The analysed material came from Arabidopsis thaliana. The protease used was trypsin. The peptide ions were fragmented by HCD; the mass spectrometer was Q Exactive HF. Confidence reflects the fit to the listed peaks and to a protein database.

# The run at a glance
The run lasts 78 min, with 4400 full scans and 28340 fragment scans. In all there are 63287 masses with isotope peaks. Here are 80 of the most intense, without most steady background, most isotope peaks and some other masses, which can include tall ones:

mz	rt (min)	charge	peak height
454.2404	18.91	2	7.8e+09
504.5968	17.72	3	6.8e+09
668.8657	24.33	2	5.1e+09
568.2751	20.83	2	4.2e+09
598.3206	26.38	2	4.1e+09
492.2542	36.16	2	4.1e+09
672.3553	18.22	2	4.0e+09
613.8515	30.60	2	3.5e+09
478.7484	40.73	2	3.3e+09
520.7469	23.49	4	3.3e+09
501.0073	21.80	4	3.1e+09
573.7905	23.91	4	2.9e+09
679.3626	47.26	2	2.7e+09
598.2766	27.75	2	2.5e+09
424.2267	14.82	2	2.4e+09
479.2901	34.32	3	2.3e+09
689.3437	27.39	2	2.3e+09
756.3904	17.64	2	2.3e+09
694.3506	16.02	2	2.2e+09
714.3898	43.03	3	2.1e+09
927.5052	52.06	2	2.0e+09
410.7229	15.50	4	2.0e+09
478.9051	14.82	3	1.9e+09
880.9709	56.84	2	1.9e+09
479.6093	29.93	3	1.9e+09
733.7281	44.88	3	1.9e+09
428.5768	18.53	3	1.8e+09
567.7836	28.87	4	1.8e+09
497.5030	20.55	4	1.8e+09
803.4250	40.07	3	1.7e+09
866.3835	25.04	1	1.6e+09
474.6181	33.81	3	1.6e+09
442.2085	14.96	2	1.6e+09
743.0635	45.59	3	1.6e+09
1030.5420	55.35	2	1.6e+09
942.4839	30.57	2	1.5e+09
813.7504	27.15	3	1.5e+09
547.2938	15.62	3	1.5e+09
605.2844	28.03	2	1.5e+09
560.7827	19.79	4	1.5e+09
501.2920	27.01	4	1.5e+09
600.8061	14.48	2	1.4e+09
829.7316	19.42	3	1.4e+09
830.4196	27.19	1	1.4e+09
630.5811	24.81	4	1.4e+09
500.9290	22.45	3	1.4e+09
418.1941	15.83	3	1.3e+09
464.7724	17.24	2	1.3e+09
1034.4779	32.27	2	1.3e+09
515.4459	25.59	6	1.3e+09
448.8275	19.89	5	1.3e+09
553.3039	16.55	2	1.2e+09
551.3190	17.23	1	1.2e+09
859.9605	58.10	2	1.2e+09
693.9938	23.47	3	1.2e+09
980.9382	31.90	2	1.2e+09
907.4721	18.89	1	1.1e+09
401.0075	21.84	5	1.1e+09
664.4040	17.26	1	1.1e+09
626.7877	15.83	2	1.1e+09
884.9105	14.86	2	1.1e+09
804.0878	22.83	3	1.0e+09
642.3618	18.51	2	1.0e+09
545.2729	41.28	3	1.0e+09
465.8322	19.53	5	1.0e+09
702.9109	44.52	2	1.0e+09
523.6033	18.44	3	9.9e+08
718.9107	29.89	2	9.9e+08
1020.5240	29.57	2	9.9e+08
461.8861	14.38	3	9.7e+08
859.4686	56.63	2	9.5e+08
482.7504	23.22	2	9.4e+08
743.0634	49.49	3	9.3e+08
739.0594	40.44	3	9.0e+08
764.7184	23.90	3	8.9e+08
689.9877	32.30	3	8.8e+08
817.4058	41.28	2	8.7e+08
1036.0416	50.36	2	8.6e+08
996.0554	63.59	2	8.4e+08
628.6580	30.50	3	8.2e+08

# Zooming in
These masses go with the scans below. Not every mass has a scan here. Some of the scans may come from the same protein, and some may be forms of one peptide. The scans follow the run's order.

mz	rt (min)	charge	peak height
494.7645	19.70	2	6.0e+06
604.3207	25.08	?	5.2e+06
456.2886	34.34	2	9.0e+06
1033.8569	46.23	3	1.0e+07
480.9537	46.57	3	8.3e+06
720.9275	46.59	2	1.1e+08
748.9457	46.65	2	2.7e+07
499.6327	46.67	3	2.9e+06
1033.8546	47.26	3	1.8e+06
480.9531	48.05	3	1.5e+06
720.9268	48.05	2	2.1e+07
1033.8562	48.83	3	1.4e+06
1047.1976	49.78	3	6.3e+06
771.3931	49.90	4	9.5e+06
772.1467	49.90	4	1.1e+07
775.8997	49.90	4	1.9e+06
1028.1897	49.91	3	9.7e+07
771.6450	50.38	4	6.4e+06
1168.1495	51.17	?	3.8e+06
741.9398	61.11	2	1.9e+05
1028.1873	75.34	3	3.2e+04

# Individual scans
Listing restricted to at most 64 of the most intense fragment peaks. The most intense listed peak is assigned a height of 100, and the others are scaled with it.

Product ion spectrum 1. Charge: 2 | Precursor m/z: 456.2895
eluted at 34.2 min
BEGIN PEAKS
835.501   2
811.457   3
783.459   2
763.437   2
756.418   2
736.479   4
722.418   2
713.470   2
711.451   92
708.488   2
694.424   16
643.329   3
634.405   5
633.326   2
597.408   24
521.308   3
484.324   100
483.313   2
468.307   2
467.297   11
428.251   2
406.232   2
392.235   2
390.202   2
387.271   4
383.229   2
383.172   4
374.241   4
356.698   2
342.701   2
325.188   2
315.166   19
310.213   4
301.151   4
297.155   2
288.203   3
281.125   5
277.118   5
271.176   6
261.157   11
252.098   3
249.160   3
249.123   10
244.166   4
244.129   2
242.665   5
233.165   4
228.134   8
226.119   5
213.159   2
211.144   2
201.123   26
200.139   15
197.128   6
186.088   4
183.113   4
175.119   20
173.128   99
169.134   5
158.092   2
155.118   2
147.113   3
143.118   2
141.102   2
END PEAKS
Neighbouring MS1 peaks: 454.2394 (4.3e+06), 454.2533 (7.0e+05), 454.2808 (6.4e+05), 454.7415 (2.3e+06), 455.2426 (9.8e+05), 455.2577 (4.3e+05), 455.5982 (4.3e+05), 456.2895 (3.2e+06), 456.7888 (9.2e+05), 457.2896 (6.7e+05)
Fragment matches: {"158.09": "y1-NH3", "169.13": "int PV-CO", "173.13": "a2", "175.12": "y1", "183.11": "b2-H2O", "197.13": "int PV", "200.14": "int LN-CO", "201.12": "b2", "211.14": "int LP", "213.16": "int VL", "228.13": "int LN", "242.67": "y4++", "271.18": "y2-NH3", "288.20": "y2", "297.16": "b3-H2O", "310.21": "int LPV", "315.17": "b3", "325.19": "int NLP", "387.27": "y3", "428.25": "b4", "467.30": "y4-NH3", "484.32": "y4", "597.41": "y5", "694.42": "y6-NH3", "711.45": "y6"}
Ranking:
1) SLNLPVLR, 0.99
Protein: 12S seed storage protein CRD (CRD, Q9ZWA9)

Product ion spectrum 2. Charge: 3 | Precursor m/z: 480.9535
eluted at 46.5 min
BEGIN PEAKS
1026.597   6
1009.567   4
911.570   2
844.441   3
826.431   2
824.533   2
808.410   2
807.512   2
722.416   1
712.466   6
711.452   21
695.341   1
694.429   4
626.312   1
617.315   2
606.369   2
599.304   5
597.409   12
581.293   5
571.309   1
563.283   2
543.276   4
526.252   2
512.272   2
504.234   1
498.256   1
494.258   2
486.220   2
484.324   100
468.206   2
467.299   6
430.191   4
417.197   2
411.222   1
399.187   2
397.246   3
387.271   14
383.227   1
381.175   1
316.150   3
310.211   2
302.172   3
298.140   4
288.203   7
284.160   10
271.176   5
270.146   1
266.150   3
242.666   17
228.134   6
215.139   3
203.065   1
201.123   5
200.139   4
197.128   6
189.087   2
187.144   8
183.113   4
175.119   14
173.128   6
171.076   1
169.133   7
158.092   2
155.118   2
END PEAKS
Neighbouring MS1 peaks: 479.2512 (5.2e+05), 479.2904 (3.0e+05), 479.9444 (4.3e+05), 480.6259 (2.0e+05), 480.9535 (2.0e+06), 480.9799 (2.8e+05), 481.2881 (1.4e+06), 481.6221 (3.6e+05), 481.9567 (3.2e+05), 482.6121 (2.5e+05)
Compared with scan 1, this peptide measures about 529.27 Da heavier. Recurring here: that scan's y1, y2, y3, y4, y4++, y5 and y6. Shifted by that mass: that scan's b3 to 844.44 (b8 here).
Fragment matches: {"158.09": "y1-NH3", "169.13": "int PV-CO", "171.08": "int ST-H2O", "173.13": "a2", "175.12": "y1", "183.11": "b2-H2O", "187.14": "int TL-CO", "189.09": "int ST", "197.13": "int PV", "200.14": "int LN-CO", "201.12": "b2", "203.07": "int N(deam)S", "215.14": "int TL", "228.13": "int LN", "242.67": "y4++", "271.18": "y2-NH3", "284.16": "b3-H2O", "288.20": "y2", "298.14": "int LN(deam)S-H2O", "302.17": "b3", "310.21": "int LPV", "316.15": "int LN(deam)S", "387.27": "y3", "397.25": "b4-H2O", "417.20": "int STLN(deam)", "430.19": "int N(deam)SLN", "467.30": "y4-NH3", "484.32": "y4", "512.27": "b5-H2O", "597.41": "y5", "599.30": "b6-H2O", "617.32": "b6", "694.43": "y6-NH3", "711.45": "y6", "807.51": "y7-NH3", "824.53": "y7", "826.43": "b8-H2O", "844.44": "b8", "911.57": "y8", "1009.57": "y9-NH3", "1026.60": "y9"}
Ranking:
1) ISTLN(deam)SLNLPVLR, 0.98
Protein: 12S seed storage protein CRD (CRD, Q9ZWA9)

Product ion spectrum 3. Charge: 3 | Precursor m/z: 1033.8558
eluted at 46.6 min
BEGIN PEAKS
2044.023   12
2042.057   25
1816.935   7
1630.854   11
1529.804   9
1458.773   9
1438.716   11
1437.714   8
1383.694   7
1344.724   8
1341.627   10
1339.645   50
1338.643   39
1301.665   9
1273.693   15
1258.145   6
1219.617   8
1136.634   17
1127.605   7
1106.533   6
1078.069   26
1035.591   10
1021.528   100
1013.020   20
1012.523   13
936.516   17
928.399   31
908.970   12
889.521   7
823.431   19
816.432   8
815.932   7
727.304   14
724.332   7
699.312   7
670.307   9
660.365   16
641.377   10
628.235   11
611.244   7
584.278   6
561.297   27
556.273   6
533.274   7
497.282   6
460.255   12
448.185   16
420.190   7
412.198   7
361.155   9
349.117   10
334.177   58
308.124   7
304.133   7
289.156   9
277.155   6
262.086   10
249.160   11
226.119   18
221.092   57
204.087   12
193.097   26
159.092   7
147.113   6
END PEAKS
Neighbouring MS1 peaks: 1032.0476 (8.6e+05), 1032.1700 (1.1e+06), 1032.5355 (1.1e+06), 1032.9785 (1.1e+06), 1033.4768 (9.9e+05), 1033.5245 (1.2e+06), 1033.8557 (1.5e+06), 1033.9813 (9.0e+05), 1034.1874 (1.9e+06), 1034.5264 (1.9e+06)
Fragment matches: {"147.11": "y1", "159.09": "W immonium", "193.10": "a2", "221.09": "b2", "226.12": "int PQ", "249.16": "int YL-CO", "262.09": "int GGM(ox)", "277.16": "int YL", "304.13": "int GM(ox)V", "308.12": "int YSG", "334.18": "b3", "349.12": "int SGGM(ox)", "361.16": "int GGM(ox)V", "412.20": "int PQW", "460.26": "y5", "556.27": "a5", "561.30": "y6", "584.28": "b5", "660.37": "y7", "815.93": "y16++", "816.43": "y16++ isotope", "823.43": "y8", "908.97": "y17++", "936.52": "y9", "1012.52": "y19-H2O++", "1013.02": "y19-NH3++", "1021.53": "y19++", "1035.59": "y10", "1078.07": "y20++", "1127.61": "y21++", "1136.63": "y11", "1258.15": "y24++", "1273.69": "y12", "1301.67": "y25++", "1344.72": "y13", "1458.77": "y14", "1529.80": "y15", "1630.85": "y16", "1816.94": "y17", "2042.06": "y19"}
Ranking:
1) GYLYSGGM(ox)VLPQWTANAHTVLYVTGGQAK via the M+1 peak, 0.99
Protein: 12S seed storage protein CRD (CRD, Q9ZWA9)

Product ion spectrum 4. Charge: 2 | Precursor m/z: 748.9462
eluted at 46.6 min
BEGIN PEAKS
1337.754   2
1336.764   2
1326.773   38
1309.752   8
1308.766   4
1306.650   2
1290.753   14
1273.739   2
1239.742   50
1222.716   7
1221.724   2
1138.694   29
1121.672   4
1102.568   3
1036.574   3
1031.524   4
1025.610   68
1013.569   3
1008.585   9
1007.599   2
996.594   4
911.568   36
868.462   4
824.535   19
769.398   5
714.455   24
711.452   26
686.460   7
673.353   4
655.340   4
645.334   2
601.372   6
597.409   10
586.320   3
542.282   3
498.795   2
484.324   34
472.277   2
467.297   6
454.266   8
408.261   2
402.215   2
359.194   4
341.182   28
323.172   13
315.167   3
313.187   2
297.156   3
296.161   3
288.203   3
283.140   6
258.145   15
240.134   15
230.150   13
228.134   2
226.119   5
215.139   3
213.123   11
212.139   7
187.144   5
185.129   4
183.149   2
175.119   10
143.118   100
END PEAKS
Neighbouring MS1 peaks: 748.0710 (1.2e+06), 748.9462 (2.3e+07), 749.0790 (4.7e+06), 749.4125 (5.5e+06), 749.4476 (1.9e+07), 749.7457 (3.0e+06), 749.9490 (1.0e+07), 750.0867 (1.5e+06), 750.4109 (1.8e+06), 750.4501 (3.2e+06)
Against scan 2, this peptide measures about 56.04 Da heavier. Shared peaks include that scan's y1, y2, y4, y5, y6, y7 and y8. Shifted by that mass: that scan's b6 to 673.35.
Fragment matches: {"143.12": "a1", "175.12": "y1", "187.14": "int TL-CO", "215.14": "int TL", "228.13": "int LN", "230.15": "a2", "240.13": "b2-H2O", "258.15": "b2", "288.20": "y2", "297.16": "int LNS-H2O", "315.17": "int LNS", "341.18": "b3-H2O", "359.19": "b3", "454.27": "b4-H2O", "467.30": "y4-NH3", "472.28": "b4", "484.32": "y4", "586.32": "b5", "597.41": "y5", "655.34": "b6-H2O", "673.35": "b6", "711.45": "y6", "824.54": "y7", "911.57": "y8", "1007.60": "y9-H2O", "1008.59": "y9-NH3", "1013.57": "b9", "1025.61": "y9", "1121.67": "y10-NH3", "1138.69": "y10", "1221.72": "y11-H2O", "1222.72": "y11-NH3", "1239.74": "y11", "1308.77": "y12-H2O", "1309.75": "y12-NH3", "1326.77": "y12"}
Ranking:
1) (cam)-ISTLNSLNLPVLR, 0.65
2) another sequence or form, 0.35
Protein: 12S seed storage protein CRD (CRD, Q9ZWA9), if the peptide is right

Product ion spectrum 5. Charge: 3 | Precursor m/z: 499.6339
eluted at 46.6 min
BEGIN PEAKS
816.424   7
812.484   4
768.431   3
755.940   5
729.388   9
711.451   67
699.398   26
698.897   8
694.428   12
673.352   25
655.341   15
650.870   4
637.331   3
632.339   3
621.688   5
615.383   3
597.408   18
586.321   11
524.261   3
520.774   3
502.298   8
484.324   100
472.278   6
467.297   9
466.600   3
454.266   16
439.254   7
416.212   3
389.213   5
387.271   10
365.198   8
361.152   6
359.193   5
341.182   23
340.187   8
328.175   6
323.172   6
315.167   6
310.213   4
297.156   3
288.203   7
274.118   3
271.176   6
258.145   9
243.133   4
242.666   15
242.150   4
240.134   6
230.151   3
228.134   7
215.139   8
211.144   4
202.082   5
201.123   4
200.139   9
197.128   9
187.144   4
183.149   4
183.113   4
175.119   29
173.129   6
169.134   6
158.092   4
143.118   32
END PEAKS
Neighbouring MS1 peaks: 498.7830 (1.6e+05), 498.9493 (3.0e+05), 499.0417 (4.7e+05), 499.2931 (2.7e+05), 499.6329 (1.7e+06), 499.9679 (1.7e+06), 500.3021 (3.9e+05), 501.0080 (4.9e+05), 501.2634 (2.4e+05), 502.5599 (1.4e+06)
Against scan 2, the neutral mass is about 56.04 Da heavier. Shared peaks include that scan's y1, y2, y3, y4, y4++, y5 and y6. Shifted by that mass: scan 2's b6 to 673.35.
Fragment matches: {"143.12": "a1", "158.09": "y1-NH3", "169.13": "int PV-CO", "173.13": "int SL-CO", "175.12": "y1", "183.11": "int SL-H2O", "183.15": "int LP-CO", "187.14": "int TL-CO", "197.13": "int PV", "200.14": "int LN-CO", "201.12": "int SL", "202.08": "int NS", "211.14": "int LP", "215.14": "int TL", "228.13": "int LN", "230.15": "a2", "240.13": "b2-H2O", "242.67": "y4++", "258.15": "b2", "271.18": "y2-NH3", "288.20": "y2", "297.16": "int LNS-H2O", "310.21": "int LPV", "315.17": "int LNS", "341.18": "b3-H2O", "359.19": "b3", "387.27": "y3", "416.21": "int STLN", "454.27": "b4-H2O", "467.30": "y4-NH3", "472.28": "b4", "484.32": "y4", "586.32": "b5", "597.41": "y5", "655.34": "b6-H2O", "673.35": "b6", "694.43": "y6-NH3", "711.45": "y6", "768.43": "b7-H2O"}
Ranking:
1) (cam)-ISTLNSLNLPVLR, 0.75
2) another sequence or form, 0.25
Protein: 12S seed storage protein CRD (CRD, Q9ZWA9), if the peptide is right

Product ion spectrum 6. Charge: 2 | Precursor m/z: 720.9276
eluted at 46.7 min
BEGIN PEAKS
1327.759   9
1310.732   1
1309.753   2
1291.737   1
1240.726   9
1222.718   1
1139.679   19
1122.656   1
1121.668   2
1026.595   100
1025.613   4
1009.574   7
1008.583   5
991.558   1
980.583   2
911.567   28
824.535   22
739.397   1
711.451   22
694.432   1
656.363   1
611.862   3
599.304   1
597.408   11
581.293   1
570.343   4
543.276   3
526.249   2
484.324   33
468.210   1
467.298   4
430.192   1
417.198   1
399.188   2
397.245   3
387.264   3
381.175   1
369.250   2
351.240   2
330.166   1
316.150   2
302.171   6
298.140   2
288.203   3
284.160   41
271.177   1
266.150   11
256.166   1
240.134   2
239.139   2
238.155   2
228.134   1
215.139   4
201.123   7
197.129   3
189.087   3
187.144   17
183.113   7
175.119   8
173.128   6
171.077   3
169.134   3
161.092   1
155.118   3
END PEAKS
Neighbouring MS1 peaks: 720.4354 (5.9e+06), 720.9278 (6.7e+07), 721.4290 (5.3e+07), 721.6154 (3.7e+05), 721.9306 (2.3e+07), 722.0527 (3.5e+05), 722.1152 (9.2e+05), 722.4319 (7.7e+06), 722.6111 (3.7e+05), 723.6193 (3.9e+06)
The same neutral mass as scan 2, in a different charge state and at about the same time. The peaks in common include scan 2's y1, y2, y4, y5, y6, y7, y8 and y9.
Fragment matches: {"161.09": "int ST-CO", "169.13": "int PV-CO", "171.08": "int ST-H2O", "173.13": "a2", "175.12": "y1", "183.11": "b2-H2O", "187.14": "int TL-CO", "189.09": "int ST", "197.13": "int PV", "201.12": "b2", "215.14": "int TL", "228.13": "int LN", "271.18": "y2-NH3", "284.16": "b3-H2O", "288.20": "y2", "298.14": "int LN(deam)S-H2O", "302.17": "b3", "316.15": "int LN(deam)S", "330.17": "int TLN(deam)", "397.25": "b4-H2O", "417.20": "int STLN(deam)", "430.19": "int N(deam)SLN", "467.30": "y4-NH3", "484.32": "y4", "570.34": "y10++", "597.41": "y5", "599.30": "b6-H2O", "611.86": "y11-H2O++", "694.43": "y6-NH3", "711.45": "y6", "824.54": "y7", "911.57": "y8", "1008.58": "y9-H2O", "1009.57": "y9-NH3", "1026.60": "y9", "1121.67": "y10-H2O", "1122.66": "y10-NH3", "1139.68": "y10", "1222.72": "y11-H2O", "1240.73": "y11", "1309.75": "y12-H2O", "1310.73": "y12-NH3", "1327.76": "y12"}
Ranking:
1) ISTLN(deam)SLNLPVLR, 0.99
Protein: 12S seed storage protein CRD (CRD, Q9ZWA9)

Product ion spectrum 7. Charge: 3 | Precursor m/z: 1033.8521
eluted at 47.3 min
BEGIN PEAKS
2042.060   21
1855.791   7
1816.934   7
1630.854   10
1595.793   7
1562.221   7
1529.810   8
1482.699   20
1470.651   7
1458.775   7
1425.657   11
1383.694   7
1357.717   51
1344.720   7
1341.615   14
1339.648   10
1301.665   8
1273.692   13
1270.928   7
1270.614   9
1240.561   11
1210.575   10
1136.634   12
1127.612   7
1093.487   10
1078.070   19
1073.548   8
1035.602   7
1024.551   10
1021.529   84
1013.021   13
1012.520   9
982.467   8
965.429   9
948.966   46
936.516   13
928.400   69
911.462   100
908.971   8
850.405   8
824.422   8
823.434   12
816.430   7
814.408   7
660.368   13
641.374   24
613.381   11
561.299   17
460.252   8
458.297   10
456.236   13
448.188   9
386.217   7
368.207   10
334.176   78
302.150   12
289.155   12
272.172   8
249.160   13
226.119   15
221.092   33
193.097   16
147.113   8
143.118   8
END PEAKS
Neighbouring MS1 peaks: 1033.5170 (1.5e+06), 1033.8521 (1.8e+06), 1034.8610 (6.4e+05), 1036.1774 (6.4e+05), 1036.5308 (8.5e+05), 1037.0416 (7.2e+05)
Fragment matches: {"147.11": "y1", "193.10": "a2", "221.09": "b2", "226.12": "int PQ", "334.18": "b3", "460.25": "y5", "561.30": "y6", "660.37": "y7", "823.43": "y8", "908.97": "y17++", "936.52": "y9", "1012.52": "y19-H2O++", "1013.02": "y19-NH3++", "1021.53": "y19++", "1078.07": "y20++", "1127.61": "y21++", "1136.63": "y11", "1273.69": "y12", "1301.67": "y25++", "1339.65": "b25-H2O++", "1344.72": "y13", "1458.78": "y14", "1529.81": "y15", "1630.85": "y16", "1816.93": "y17", "2042.06": "y19"}
Ranking:
1) GYLYSGGM(ox)VLPQWTANAHTVLYVTGGQAK via the M+1 peak, 0.99
Protein: 12S seed storage protein CRD (CRD, Q9ZWA9)

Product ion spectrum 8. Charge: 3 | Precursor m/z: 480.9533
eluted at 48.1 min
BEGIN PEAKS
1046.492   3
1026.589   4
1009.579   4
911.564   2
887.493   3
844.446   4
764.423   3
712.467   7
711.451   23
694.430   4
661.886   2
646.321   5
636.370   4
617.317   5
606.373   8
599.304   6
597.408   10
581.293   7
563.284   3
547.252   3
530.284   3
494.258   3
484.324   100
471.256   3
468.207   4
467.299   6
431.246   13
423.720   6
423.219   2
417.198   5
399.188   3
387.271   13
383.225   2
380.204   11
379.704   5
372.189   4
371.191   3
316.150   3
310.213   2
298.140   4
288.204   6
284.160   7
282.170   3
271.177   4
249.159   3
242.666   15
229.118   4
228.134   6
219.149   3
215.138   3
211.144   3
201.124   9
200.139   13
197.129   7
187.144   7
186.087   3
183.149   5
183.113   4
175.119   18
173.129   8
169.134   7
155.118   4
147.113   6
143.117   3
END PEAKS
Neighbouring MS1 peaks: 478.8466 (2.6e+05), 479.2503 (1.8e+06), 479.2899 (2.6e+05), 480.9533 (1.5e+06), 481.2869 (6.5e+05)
Same precursor as scan 2, but 2 min later. The peaks in common include that scan's y2, y3, y4, y4++, y5, y6, y8 and y9.
Fragment matches: {"169.13": "int PV-CO", "173.13": "a2", "175.12": "y1", "183.11": "b2-H2O", "183.15": "int LP-CO", "187.14": "int TL-CO", "197.13": "int PV", "200.14": "int LN-CO", "201.12": "b2", "211.14": "int LP", "215.14": "int TL", "228.13": "int LN", "229.12": "int LN(deam)", "242.67": "y4++", "271.18": "y2-NH3", "284.16": "b3-H2O", "288.20": "y2", "298.14": "int LN(deam)S-H2O", "310.21": "int LPV", "316.15": "int LN(deam)S", "387.27": "y3", "417.20": "int STLN(deam)", "467.30": "y4-NH3", "484.32": "y4", "530.28": "b5", "597.41": "y5", "599.30": "b6-H2O", "617.32": "b6", "694.43": "y6-NH3", "711.45": "y6", "844.45": "b8", "911.56": "y8", "1026.59": "y9"}
Ranking:
1) ISTLN(deam)SLNLPVLR, 0.99
Protein: 12S seed storage protein CRD (CRD, Q9ZWA9)

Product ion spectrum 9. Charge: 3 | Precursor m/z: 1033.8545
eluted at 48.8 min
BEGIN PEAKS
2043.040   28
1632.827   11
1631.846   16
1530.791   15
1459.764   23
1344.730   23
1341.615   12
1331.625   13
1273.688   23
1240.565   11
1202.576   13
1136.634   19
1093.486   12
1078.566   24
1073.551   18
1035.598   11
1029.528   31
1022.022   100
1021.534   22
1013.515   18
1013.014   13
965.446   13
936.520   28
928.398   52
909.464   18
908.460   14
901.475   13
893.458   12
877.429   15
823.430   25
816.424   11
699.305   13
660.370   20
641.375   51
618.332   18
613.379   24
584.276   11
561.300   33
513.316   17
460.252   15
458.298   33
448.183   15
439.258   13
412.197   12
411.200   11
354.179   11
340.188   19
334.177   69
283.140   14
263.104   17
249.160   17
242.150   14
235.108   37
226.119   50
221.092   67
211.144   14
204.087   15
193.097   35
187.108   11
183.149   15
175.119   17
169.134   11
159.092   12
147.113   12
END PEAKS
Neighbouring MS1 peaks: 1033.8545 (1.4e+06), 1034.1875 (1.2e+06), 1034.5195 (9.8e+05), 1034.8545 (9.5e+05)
Fragment matches: {"147.11": "y1", "159.09": "W immonium", "183.15": "int LP-CO", "193.10": "a2", "211.14": "int LP", "221.09": "b2", "226.12": "int PQ", "334.18": "b3", "412.20": "int PQW", "460.25": "y5", "561.30": "y6", "584.28": "b5", "660.37": "y7", "816.42": "y16++", "823.43": "y8", "909.46": "y17++", "936.52": "y9", "1013.01": "y19-H2O++", "1013.52": "y19-NH3++", "1022.02": "y19++", "1078.57": "y20++", "1136.63": "y11", "1273.69": "y12", "1344.73": "y13", "1459.76": "y14", "1530.79": "y15", "1631.85": "y16", "2043.04": "y19"}
Ranking:
1) GYLYSGGM(ox)VLPQWTAN(deam)AHTVLYVTGGQAK, 0.98
Protein: 12S seed storage protein CRD (CRD, Q9ZWA9)

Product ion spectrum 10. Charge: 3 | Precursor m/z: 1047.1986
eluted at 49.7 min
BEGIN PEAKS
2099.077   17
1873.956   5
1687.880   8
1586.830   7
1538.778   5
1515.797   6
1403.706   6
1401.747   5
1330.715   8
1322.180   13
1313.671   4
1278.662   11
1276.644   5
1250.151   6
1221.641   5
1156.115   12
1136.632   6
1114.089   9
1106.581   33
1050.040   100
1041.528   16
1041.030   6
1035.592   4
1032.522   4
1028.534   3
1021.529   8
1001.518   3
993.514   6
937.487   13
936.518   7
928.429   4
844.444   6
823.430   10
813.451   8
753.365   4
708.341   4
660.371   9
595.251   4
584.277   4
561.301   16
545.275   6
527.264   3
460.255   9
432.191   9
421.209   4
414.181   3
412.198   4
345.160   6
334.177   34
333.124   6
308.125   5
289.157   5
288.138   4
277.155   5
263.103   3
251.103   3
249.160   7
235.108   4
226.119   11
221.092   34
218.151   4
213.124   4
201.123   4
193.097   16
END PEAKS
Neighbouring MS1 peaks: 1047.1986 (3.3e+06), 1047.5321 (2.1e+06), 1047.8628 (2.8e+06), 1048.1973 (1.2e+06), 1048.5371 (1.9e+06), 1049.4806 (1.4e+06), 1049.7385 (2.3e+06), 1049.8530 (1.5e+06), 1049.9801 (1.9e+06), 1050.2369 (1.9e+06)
Compared with scan 9, this peptide measures about 40.03 Da heavier. Shared peaks include that scan's b3, b5, y5, y6, y7, y8, y9 and y11.
Fragment matches: {"193.10": "a2", "201.12": "y2-NH3", "218.15": "y2", "221.09": "b2", "226.12": "int PQ", "249.16": "int YL-CO", "251.10": "int YS", "277.16": "int YL", "288.14": "int WT", "308.13": "int YSG", "333.12": "int SGGM", "334.18": "b3", "345.16": "int GGMV", "412.20": "int PQW", "421.21": "int LYSG", "460.26": "y5", "561.30": "y6", "584.28": "b5", "660.37": "y7", "823.43": "y8", "844.44": "y16++", "928.43": "b9", "936.52": "y9", "937.49": "y17++", "1001.52": "y18++", "1035.59": "y10", "1041.03": "y19-H2O++", "1050.04": "y19++", "1106.58": "y20++", "1136.63": "y11", "1156.12": "y21++", "1221.64": "y22++", "1250.15": "y23++", "1278.66": "y24++", "1322.18": "y25++", "1330.72": "y12", "1401.75": "y13", "1403.71": "y26++", "1515.80": "y14", "1586.83": "y15", "1687.88": "y16", "1873.96": "y17", "2099.08": "y19"}
Ranking:
1) GYLYSGGMVLPQWTANAH(cam)TVLYVTGGQAK, 0.90
Protein: 12S seed storage protein CRD (CRD, Q9ZWA9)

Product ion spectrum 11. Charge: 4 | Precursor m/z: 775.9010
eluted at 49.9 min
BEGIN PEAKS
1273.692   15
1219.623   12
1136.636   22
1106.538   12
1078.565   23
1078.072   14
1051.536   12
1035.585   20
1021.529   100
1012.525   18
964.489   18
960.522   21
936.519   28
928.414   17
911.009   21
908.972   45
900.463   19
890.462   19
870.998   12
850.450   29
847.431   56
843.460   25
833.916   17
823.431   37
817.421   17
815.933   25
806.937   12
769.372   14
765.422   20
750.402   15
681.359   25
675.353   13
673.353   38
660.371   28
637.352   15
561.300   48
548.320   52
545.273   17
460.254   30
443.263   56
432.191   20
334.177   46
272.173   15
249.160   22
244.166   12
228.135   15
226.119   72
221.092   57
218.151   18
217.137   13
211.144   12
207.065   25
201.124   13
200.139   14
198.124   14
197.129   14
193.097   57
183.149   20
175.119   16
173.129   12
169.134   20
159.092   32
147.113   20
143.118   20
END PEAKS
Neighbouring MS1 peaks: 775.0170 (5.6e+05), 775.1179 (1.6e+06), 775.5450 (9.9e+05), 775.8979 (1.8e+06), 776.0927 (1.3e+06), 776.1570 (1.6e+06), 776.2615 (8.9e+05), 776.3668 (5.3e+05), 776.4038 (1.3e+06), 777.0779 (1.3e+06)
Fragment matches: {"147.11": "y1", "159.09": "W immonium", "183.15": "int LP-CO", "193.10": "a2", "198.12": "int PQ-CO", "200.14": "y2-H2O", "201.12": "y2-NH3", "211.14": "int LP", "218.15": "y2", "221.09": "b2", "226.12": "int PQ", "334.18": "b3", "460.25": "y5", "561.30": "y6", "637.35": "y12++", "660.37": "y7", "681.36": "y19+++", "815.93": "y16++", "823.43": "y8", "900.46": "y17-NH3++", "908.97": "y17++", "936.52": "y9", "964.49": "y18-NH3++", "1012.53": "y19-H2O++", "1021.53": "y19++", "1035.59": "y10", "1078.07": "y20++", "1078.57": "y20++ isotope", "1136.64": "y11", "1273.69": "y12"}
Ranking:
1) GYLYSGGM(ox)VLPQWTANAHTVLYVTGGQAK via the M+2 peak, 0.99
Protein: 12S seed storage protein CRD (CRD, Q9ZWA9)

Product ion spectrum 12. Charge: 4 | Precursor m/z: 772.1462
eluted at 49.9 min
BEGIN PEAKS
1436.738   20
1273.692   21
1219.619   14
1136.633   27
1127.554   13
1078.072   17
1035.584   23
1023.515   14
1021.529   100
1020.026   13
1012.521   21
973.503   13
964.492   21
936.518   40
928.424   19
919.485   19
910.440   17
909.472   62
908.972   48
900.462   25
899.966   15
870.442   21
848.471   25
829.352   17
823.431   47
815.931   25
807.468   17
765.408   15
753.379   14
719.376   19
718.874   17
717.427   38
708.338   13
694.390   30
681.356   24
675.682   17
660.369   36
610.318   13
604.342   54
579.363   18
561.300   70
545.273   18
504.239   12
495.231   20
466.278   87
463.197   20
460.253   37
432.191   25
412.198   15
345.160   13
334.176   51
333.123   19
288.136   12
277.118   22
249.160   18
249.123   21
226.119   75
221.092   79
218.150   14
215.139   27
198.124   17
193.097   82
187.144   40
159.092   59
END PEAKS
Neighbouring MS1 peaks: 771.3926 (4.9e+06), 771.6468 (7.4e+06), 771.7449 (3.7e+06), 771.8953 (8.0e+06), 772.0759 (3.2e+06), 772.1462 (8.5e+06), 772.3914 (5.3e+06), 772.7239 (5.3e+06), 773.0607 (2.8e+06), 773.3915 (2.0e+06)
Fragment matches: {"159.09": "W immonium", "193.10": "a2", "198.12": "int PQ-CO", "218.15": "y2", "221.09": "b2", "226.12": "int PQ", "288.14": "int WT", "333.12": "int SGGM", "334.18": "b3", "345.16": "int GGMV", "412.20": "int PQW", "460.25": "y5", "561.30": "y6", "660.37": "y7", "681.36": "y19+++", "765.41": "y15++", "815.93": "y16++", "823.43": "y8", "829.35": "b8", "899.97": "y17-H2O++", "900.46": "y17-NH3++", "908.97": "y17++", "909.47": "y17++ isotope", "919.49": "y9-NH3", "928.42": "b9", "936.52": "y9", "964.49": "y18-NH3++", "1012.52": "y19-H2O++", "1021.53": "y19++", "1035.58": "y10", "1078.07": "y20++", "1136.63": "y11", "1273.69": "y12"}
Ranking:
1) GYLYSGGMVLPQWTANAHTVLYVTGGQAK via the M+3 peak, 0.99
Protein: 12S seed storage protein CRD (CRD, Q9ZWA9)

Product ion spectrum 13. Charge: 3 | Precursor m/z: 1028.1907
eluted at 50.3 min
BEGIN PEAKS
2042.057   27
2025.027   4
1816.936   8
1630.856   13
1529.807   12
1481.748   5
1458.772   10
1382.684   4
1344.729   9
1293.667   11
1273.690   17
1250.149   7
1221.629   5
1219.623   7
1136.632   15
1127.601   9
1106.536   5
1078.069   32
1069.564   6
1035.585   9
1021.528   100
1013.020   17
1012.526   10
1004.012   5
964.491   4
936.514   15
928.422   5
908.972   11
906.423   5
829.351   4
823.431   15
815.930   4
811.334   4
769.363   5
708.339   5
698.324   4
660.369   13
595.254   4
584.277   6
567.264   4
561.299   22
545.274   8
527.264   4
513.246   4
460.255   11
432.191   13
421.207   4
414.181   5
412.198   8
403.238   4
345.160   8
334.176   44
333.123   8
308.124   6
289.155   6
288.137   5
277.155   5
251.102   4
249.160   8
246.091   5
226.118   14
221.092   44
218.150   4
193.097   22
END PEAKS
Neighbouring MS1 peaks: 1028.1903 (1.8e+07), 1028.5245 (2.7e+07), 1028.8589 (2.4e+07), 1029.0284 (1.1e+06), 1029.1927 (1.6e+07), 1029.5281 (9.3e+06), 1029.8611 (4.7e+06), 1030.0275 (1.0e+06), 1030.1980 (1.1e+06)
Compared with scan 10, this peptide measures about 57.02 Da lighter. The peaks in common include scan 10's y2, y5, y6, y7, y8, y9, y10 and y11. Moved by the same mass: that scan's y12 to 1273.69, y13 to 1344.73, y14 to 1458.77, y15 to 1529.81, y16 to 1630.86.
Fragment matches: {"193.10": "a2", "218.15": "y2", "221.09": "b2", "226.12": "int PQ", "246.09": "int GGM", "249.16": "int YL-CO", "251.10": "int YS", "277.16": "int YL", "288.14": "int WT", "308.12": "int YSG", "333.12": "int SGGM", "334.18": "b3", "345.16": "int GGMV", "412.20": "int PQW", "421.21": "int LYSG", "460.26": "y5", "513.25": "int PQWT", "561.30": "y6", "584.28": "b5", "660.37": "y7", "698.32": "int PQWTAN", "815.93": "y16++", "823.43": "y8", "829.35": "b8", "908.97": "y17++", "928.42": "b9", "936.51": "y9", "964.49": "y18-NH3++", "1012.53": "y19-H2O++", "1013.02": "y19-NH3++", "1021.53": "y19++", "1035.59": "y10", "1069.56": "y20-NH3++", "1078.07": "y20++", "1127.60": "y21++", "1136.63": "y11", "1221.63": "y23++", "1250.15": "y24++", "1273.69": "y12", "1293.67": "y25++", "1344.73": "y13", "1458.77": "y14", "1529.81": "y15", "1630.86": "y16", "1816.94": "y17", "2025.03": "y19-NH3", "2042.06": "y19"}
Ranking:
1) GYLYSGGMVLPQWTANAHTVLYVTGGQAK, 0.99
Protein: 12S seed storage protein CRD (CRD, Q9ZWA9)

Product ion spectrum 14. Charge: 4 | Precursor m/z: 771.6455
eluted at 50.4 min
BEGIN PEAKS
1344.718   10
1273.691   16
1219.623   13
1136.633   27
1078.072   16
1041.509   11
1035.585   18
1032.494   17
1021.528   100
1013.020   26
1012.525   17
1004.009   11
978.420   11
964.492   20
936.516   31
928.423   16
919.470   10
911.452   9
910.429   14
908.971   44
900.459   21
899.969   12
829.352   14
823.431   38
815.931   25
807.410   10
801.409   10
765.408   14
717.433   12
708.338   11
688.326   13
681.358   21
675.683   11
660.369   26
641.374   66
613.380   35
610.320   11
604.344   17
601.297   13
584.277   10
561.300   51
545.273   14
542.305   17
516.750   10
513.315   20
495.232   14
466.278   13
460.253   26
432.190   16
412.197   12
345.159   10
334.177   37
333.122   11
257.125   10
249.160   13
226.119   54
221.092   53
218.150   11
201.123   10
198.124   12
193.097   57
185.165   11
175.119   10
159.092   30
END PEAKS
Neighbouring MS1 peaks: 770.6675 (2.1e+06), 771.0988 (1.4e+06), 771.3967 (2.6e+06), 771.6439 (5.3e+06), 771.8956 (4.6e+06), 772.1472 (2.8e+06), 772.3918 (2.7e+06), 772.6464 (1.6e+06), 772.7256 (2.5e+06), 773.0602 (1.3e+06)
Fragment matches: {"159.09": "W immonium", "193.10": "a2", "198.12": "int PQ-CO", "201.12": "y2-NH3", "218.15": "y2", "221.09": "b2", "226.12": "int PQ", "257.13": "int ANA", "333.12": "int SGGM", "334.18": "b3", "345.16": "int GGMV", "412.20": "int PQW", "460.25": "y5", "561.30": "y6", "584.28": "b5", "660.37": "y7", "681.36": "y19+++", "765.41": "y15++", "815.93": "y16++", "823.43": "y8", "829.35": "b8", "899.97": "y17-H2O++", "900.46": "y17-NH3++", "908.97": "y17++", "928.42": "b9", "936.52": "y9", "964.49": "y18-NH3++", "1012.53": "y19-H2O++", "1013.02": "y19-NH3++", "1021.53": "y19++", "1035.59": "y10", "1041.51": "b10", "1078.07": "y20++", "1136.63": "y11", "1273.69": "y12", "1344.72": "y13"}
Ranking:
1) GYLYSGGMVLPQWTANAHTVLYVTGGQAK via the M+1 peak, 0.99
Protein: 12S seed storage protein CRD (CRD, Q9ZWA9)

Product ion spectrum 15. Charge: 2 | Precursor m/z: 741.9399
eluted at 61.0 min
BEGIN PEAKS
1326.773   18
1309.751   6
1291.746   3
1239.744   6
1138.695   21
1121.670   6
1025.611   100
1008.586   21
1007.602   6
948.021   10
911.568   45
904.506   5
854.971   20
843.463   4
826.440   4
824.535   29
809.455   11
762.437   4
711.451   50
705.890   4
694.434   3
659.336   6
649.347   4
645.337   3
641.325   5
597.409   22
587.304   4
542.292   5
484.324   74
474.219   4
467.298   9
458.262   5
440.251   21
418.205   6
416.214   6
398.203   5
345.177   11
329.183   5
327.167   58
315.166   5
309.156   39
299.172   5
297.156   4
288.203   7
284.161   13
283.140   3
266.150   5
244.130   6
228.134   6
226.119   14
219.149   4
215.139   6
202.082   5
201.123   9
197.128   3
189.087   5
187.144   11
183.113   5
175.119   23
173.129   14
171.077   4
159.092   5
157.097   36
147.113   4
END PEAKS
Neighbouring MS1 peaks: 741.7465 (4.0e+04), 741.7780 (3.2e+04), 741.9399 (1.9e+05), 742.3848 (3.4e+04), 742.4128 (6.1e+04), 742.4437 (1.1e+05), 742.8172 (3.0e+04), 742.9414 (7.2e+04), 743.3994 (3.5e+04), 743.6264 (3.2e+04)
Against scan 6, the neutral mass is about 42.02 Da heavier. Recurring here: scan 6's y1, y2, y4, y5, y6, y7 and y8.
Fragment matches: {"157.10": "b1", "171.08": "int ST-H2O", "173.13": "int SL-CO", "175.12": "y1", "183.11": "int SL-H2O", "187.14": "int TL-CO", "189.09": "int ST", "197.13": "int PV", "201.12": "int SL", "202.08": "int NS", "215.14": "int TL", "226.12": "b2-H2O", "228.13": "int LN", "244.13": "b2", "288.20": "y2", "297.16": "int LNS-H2O", "315.17": "int LNS", "327.17": "b3-H2O", "329.18": "int TLN", "345.18": "b3", "416.21": "int STLN", "440.25": "b4-H2O", "458.26": "b4", "467.30": "y4-NH3", "484.32": "y4", "597.41": "y5", "641.33": "b6-H2O", "659.34": "b6", "711.45": "y6", "824.54": "y7", "911.57": "y8", "1007.60": "y9-H2O", "1008.59": "y9-NH3", "1025.61": "y9", "1121.67": "y10-NH3", "1138.70": "y10", "1239.74": "y11", "1309.75": "y12-NH3", "1326.77": "y12"}
Ranking:
1) (carb)-ISTLNSLNLPVLR, 0.90
Protein: 12S seed storage protein CRD (CRD, Q9ZWA9)

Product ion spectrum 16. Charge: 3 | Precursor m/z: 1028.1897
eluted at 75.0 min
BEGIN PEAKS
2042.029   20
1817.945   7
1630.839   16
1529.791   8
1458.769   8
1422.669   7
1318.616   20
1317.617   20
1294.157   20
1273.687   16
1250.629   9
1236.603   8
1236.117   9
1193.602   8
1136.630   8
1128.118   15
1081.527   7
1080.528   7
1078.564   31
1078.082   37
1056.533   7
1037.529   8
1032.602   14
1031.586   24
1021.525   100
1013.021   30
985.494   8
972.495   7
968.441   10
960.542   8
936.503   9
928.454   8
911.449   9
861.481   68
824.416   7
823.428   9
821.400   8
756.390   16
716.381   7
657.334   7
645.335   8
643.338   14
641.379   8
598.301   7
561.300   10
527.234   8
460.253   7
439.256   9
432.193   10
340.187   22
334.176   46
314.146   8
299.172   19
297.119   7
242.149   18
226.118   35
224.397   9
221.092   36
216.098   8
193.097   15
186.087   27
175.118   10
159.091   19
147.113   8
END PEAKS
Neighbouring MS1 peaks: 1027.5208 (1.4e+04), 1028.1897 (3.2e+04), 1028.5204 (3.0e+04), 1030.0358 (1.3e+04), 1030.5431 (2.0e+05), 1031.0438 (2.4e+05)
Same precursor as scan 13, but 25 min later. Recurring here: scan 13's y9, y11, y12, y14, y15, y16, y19 and y19++.
Fragment matches: {"147.11": "y1", "159.09": "W immonium", "186.09": "int AN", "193.10": "a2", "216.10": "int TGG", "221.09": "b2", "226.12": "int PQ", "314.15": "int GGQA", "334.18": "b3", "460.25": "y5", "561.30": "y6", "643.34": "y7-NH3", "756.39": "y15-H2O++", "823.43": "y8", "936.50": "y9", "1013.02": "y19-NH3++", "1021.53": "y19++", "1136.63": "y11", "1273.69": "y12", "1458.77": "y14", "1529.79": "y15", "1630.84": "y16", "2042.03": "y19"}
Ranking:
1) GYLYSGGMVLPQWTANAHTVLYVTGGQAK, 0.99
Protein: 12S seed storage protein CRD (CRD, Q9ZWA9)

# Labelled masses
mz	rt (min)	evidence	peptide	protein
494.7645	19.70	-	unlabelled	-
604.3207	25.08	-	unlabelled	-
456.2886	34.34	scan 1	SLNLPVLR	CRD
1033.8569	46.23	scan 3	GYLYSGGM(ox)VLPQWTANAHTVLYVTGGQAK via the M+1 peak	CRD
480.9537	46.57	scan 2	ISTLN(deam)SLNLPVLR	CRD
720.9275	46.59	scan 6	ISTLN(deam)SLNLPVLR	CRD
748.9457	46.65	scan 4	(cam)-ISTLNSLNLPVLR (uncertain)	CRD, if the peptide is right
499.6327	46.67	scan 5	(cam)-ISTLNSLNLPVLR (uncertain)	CRD, if the peptide is right
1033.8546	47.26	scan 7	GYLYSGGM(ox)VLPQWTANAHTVLYVTGGQAK via the M+1 peak	CRD
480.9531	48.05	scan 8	ISTLN(deam)SLNLPVLR	CRD
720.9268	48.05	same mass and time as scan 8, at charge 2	ISTLN(deam)SLNLPVLR	CRD
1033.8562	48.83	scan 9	GYLYSGGM(ox)VLPQWTAN(deam)AHTVLYVTGGQAK	CRD
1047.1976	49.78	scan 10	GYLYSGGMVLPQWTANAH(cam)TVLYVTGGQAK	CRD
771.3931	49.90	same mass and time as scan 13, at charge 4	GYLYSGGMVLPQWTANAHTVLYVTGGQAK	CRD
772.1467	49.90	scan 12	GYLYSGGMVLPQWTANAHTVLYVTGGQAK via the M+3 peak	CRD
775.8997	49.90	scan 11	GYLYSGGM(ox)VLPQWTANAHTVLYVTGGQAK via the M+2 peak	CRD
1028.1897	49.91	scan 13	GYLYSGGMVLPQWTANAHTVLYVTGGQAK	CRD
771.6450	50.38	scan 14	GYLYSGGMVLPQWTANAHTVLYVTGGQAK via the M+1 peak	CRD
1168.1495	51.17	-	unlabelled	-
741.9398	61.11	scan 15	(carb)-ISTLNSLNLPVLR	CRD
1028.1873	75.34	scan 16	GYLYSGGMVLPQWTANAHTVLYVTGGQAK	CRD

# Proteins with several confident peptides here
- Scans 1, 2, 3, 6, 7, 8, 9, 10, 11, 12, 13, 14, 15 and 16: 3 peptides of 12S seed storage protein CRD (CRD, Q9ZWA9). These scans cover residues 301-313 and 322-350 of its 451 residues. Scans 4 and 5 may belong here too.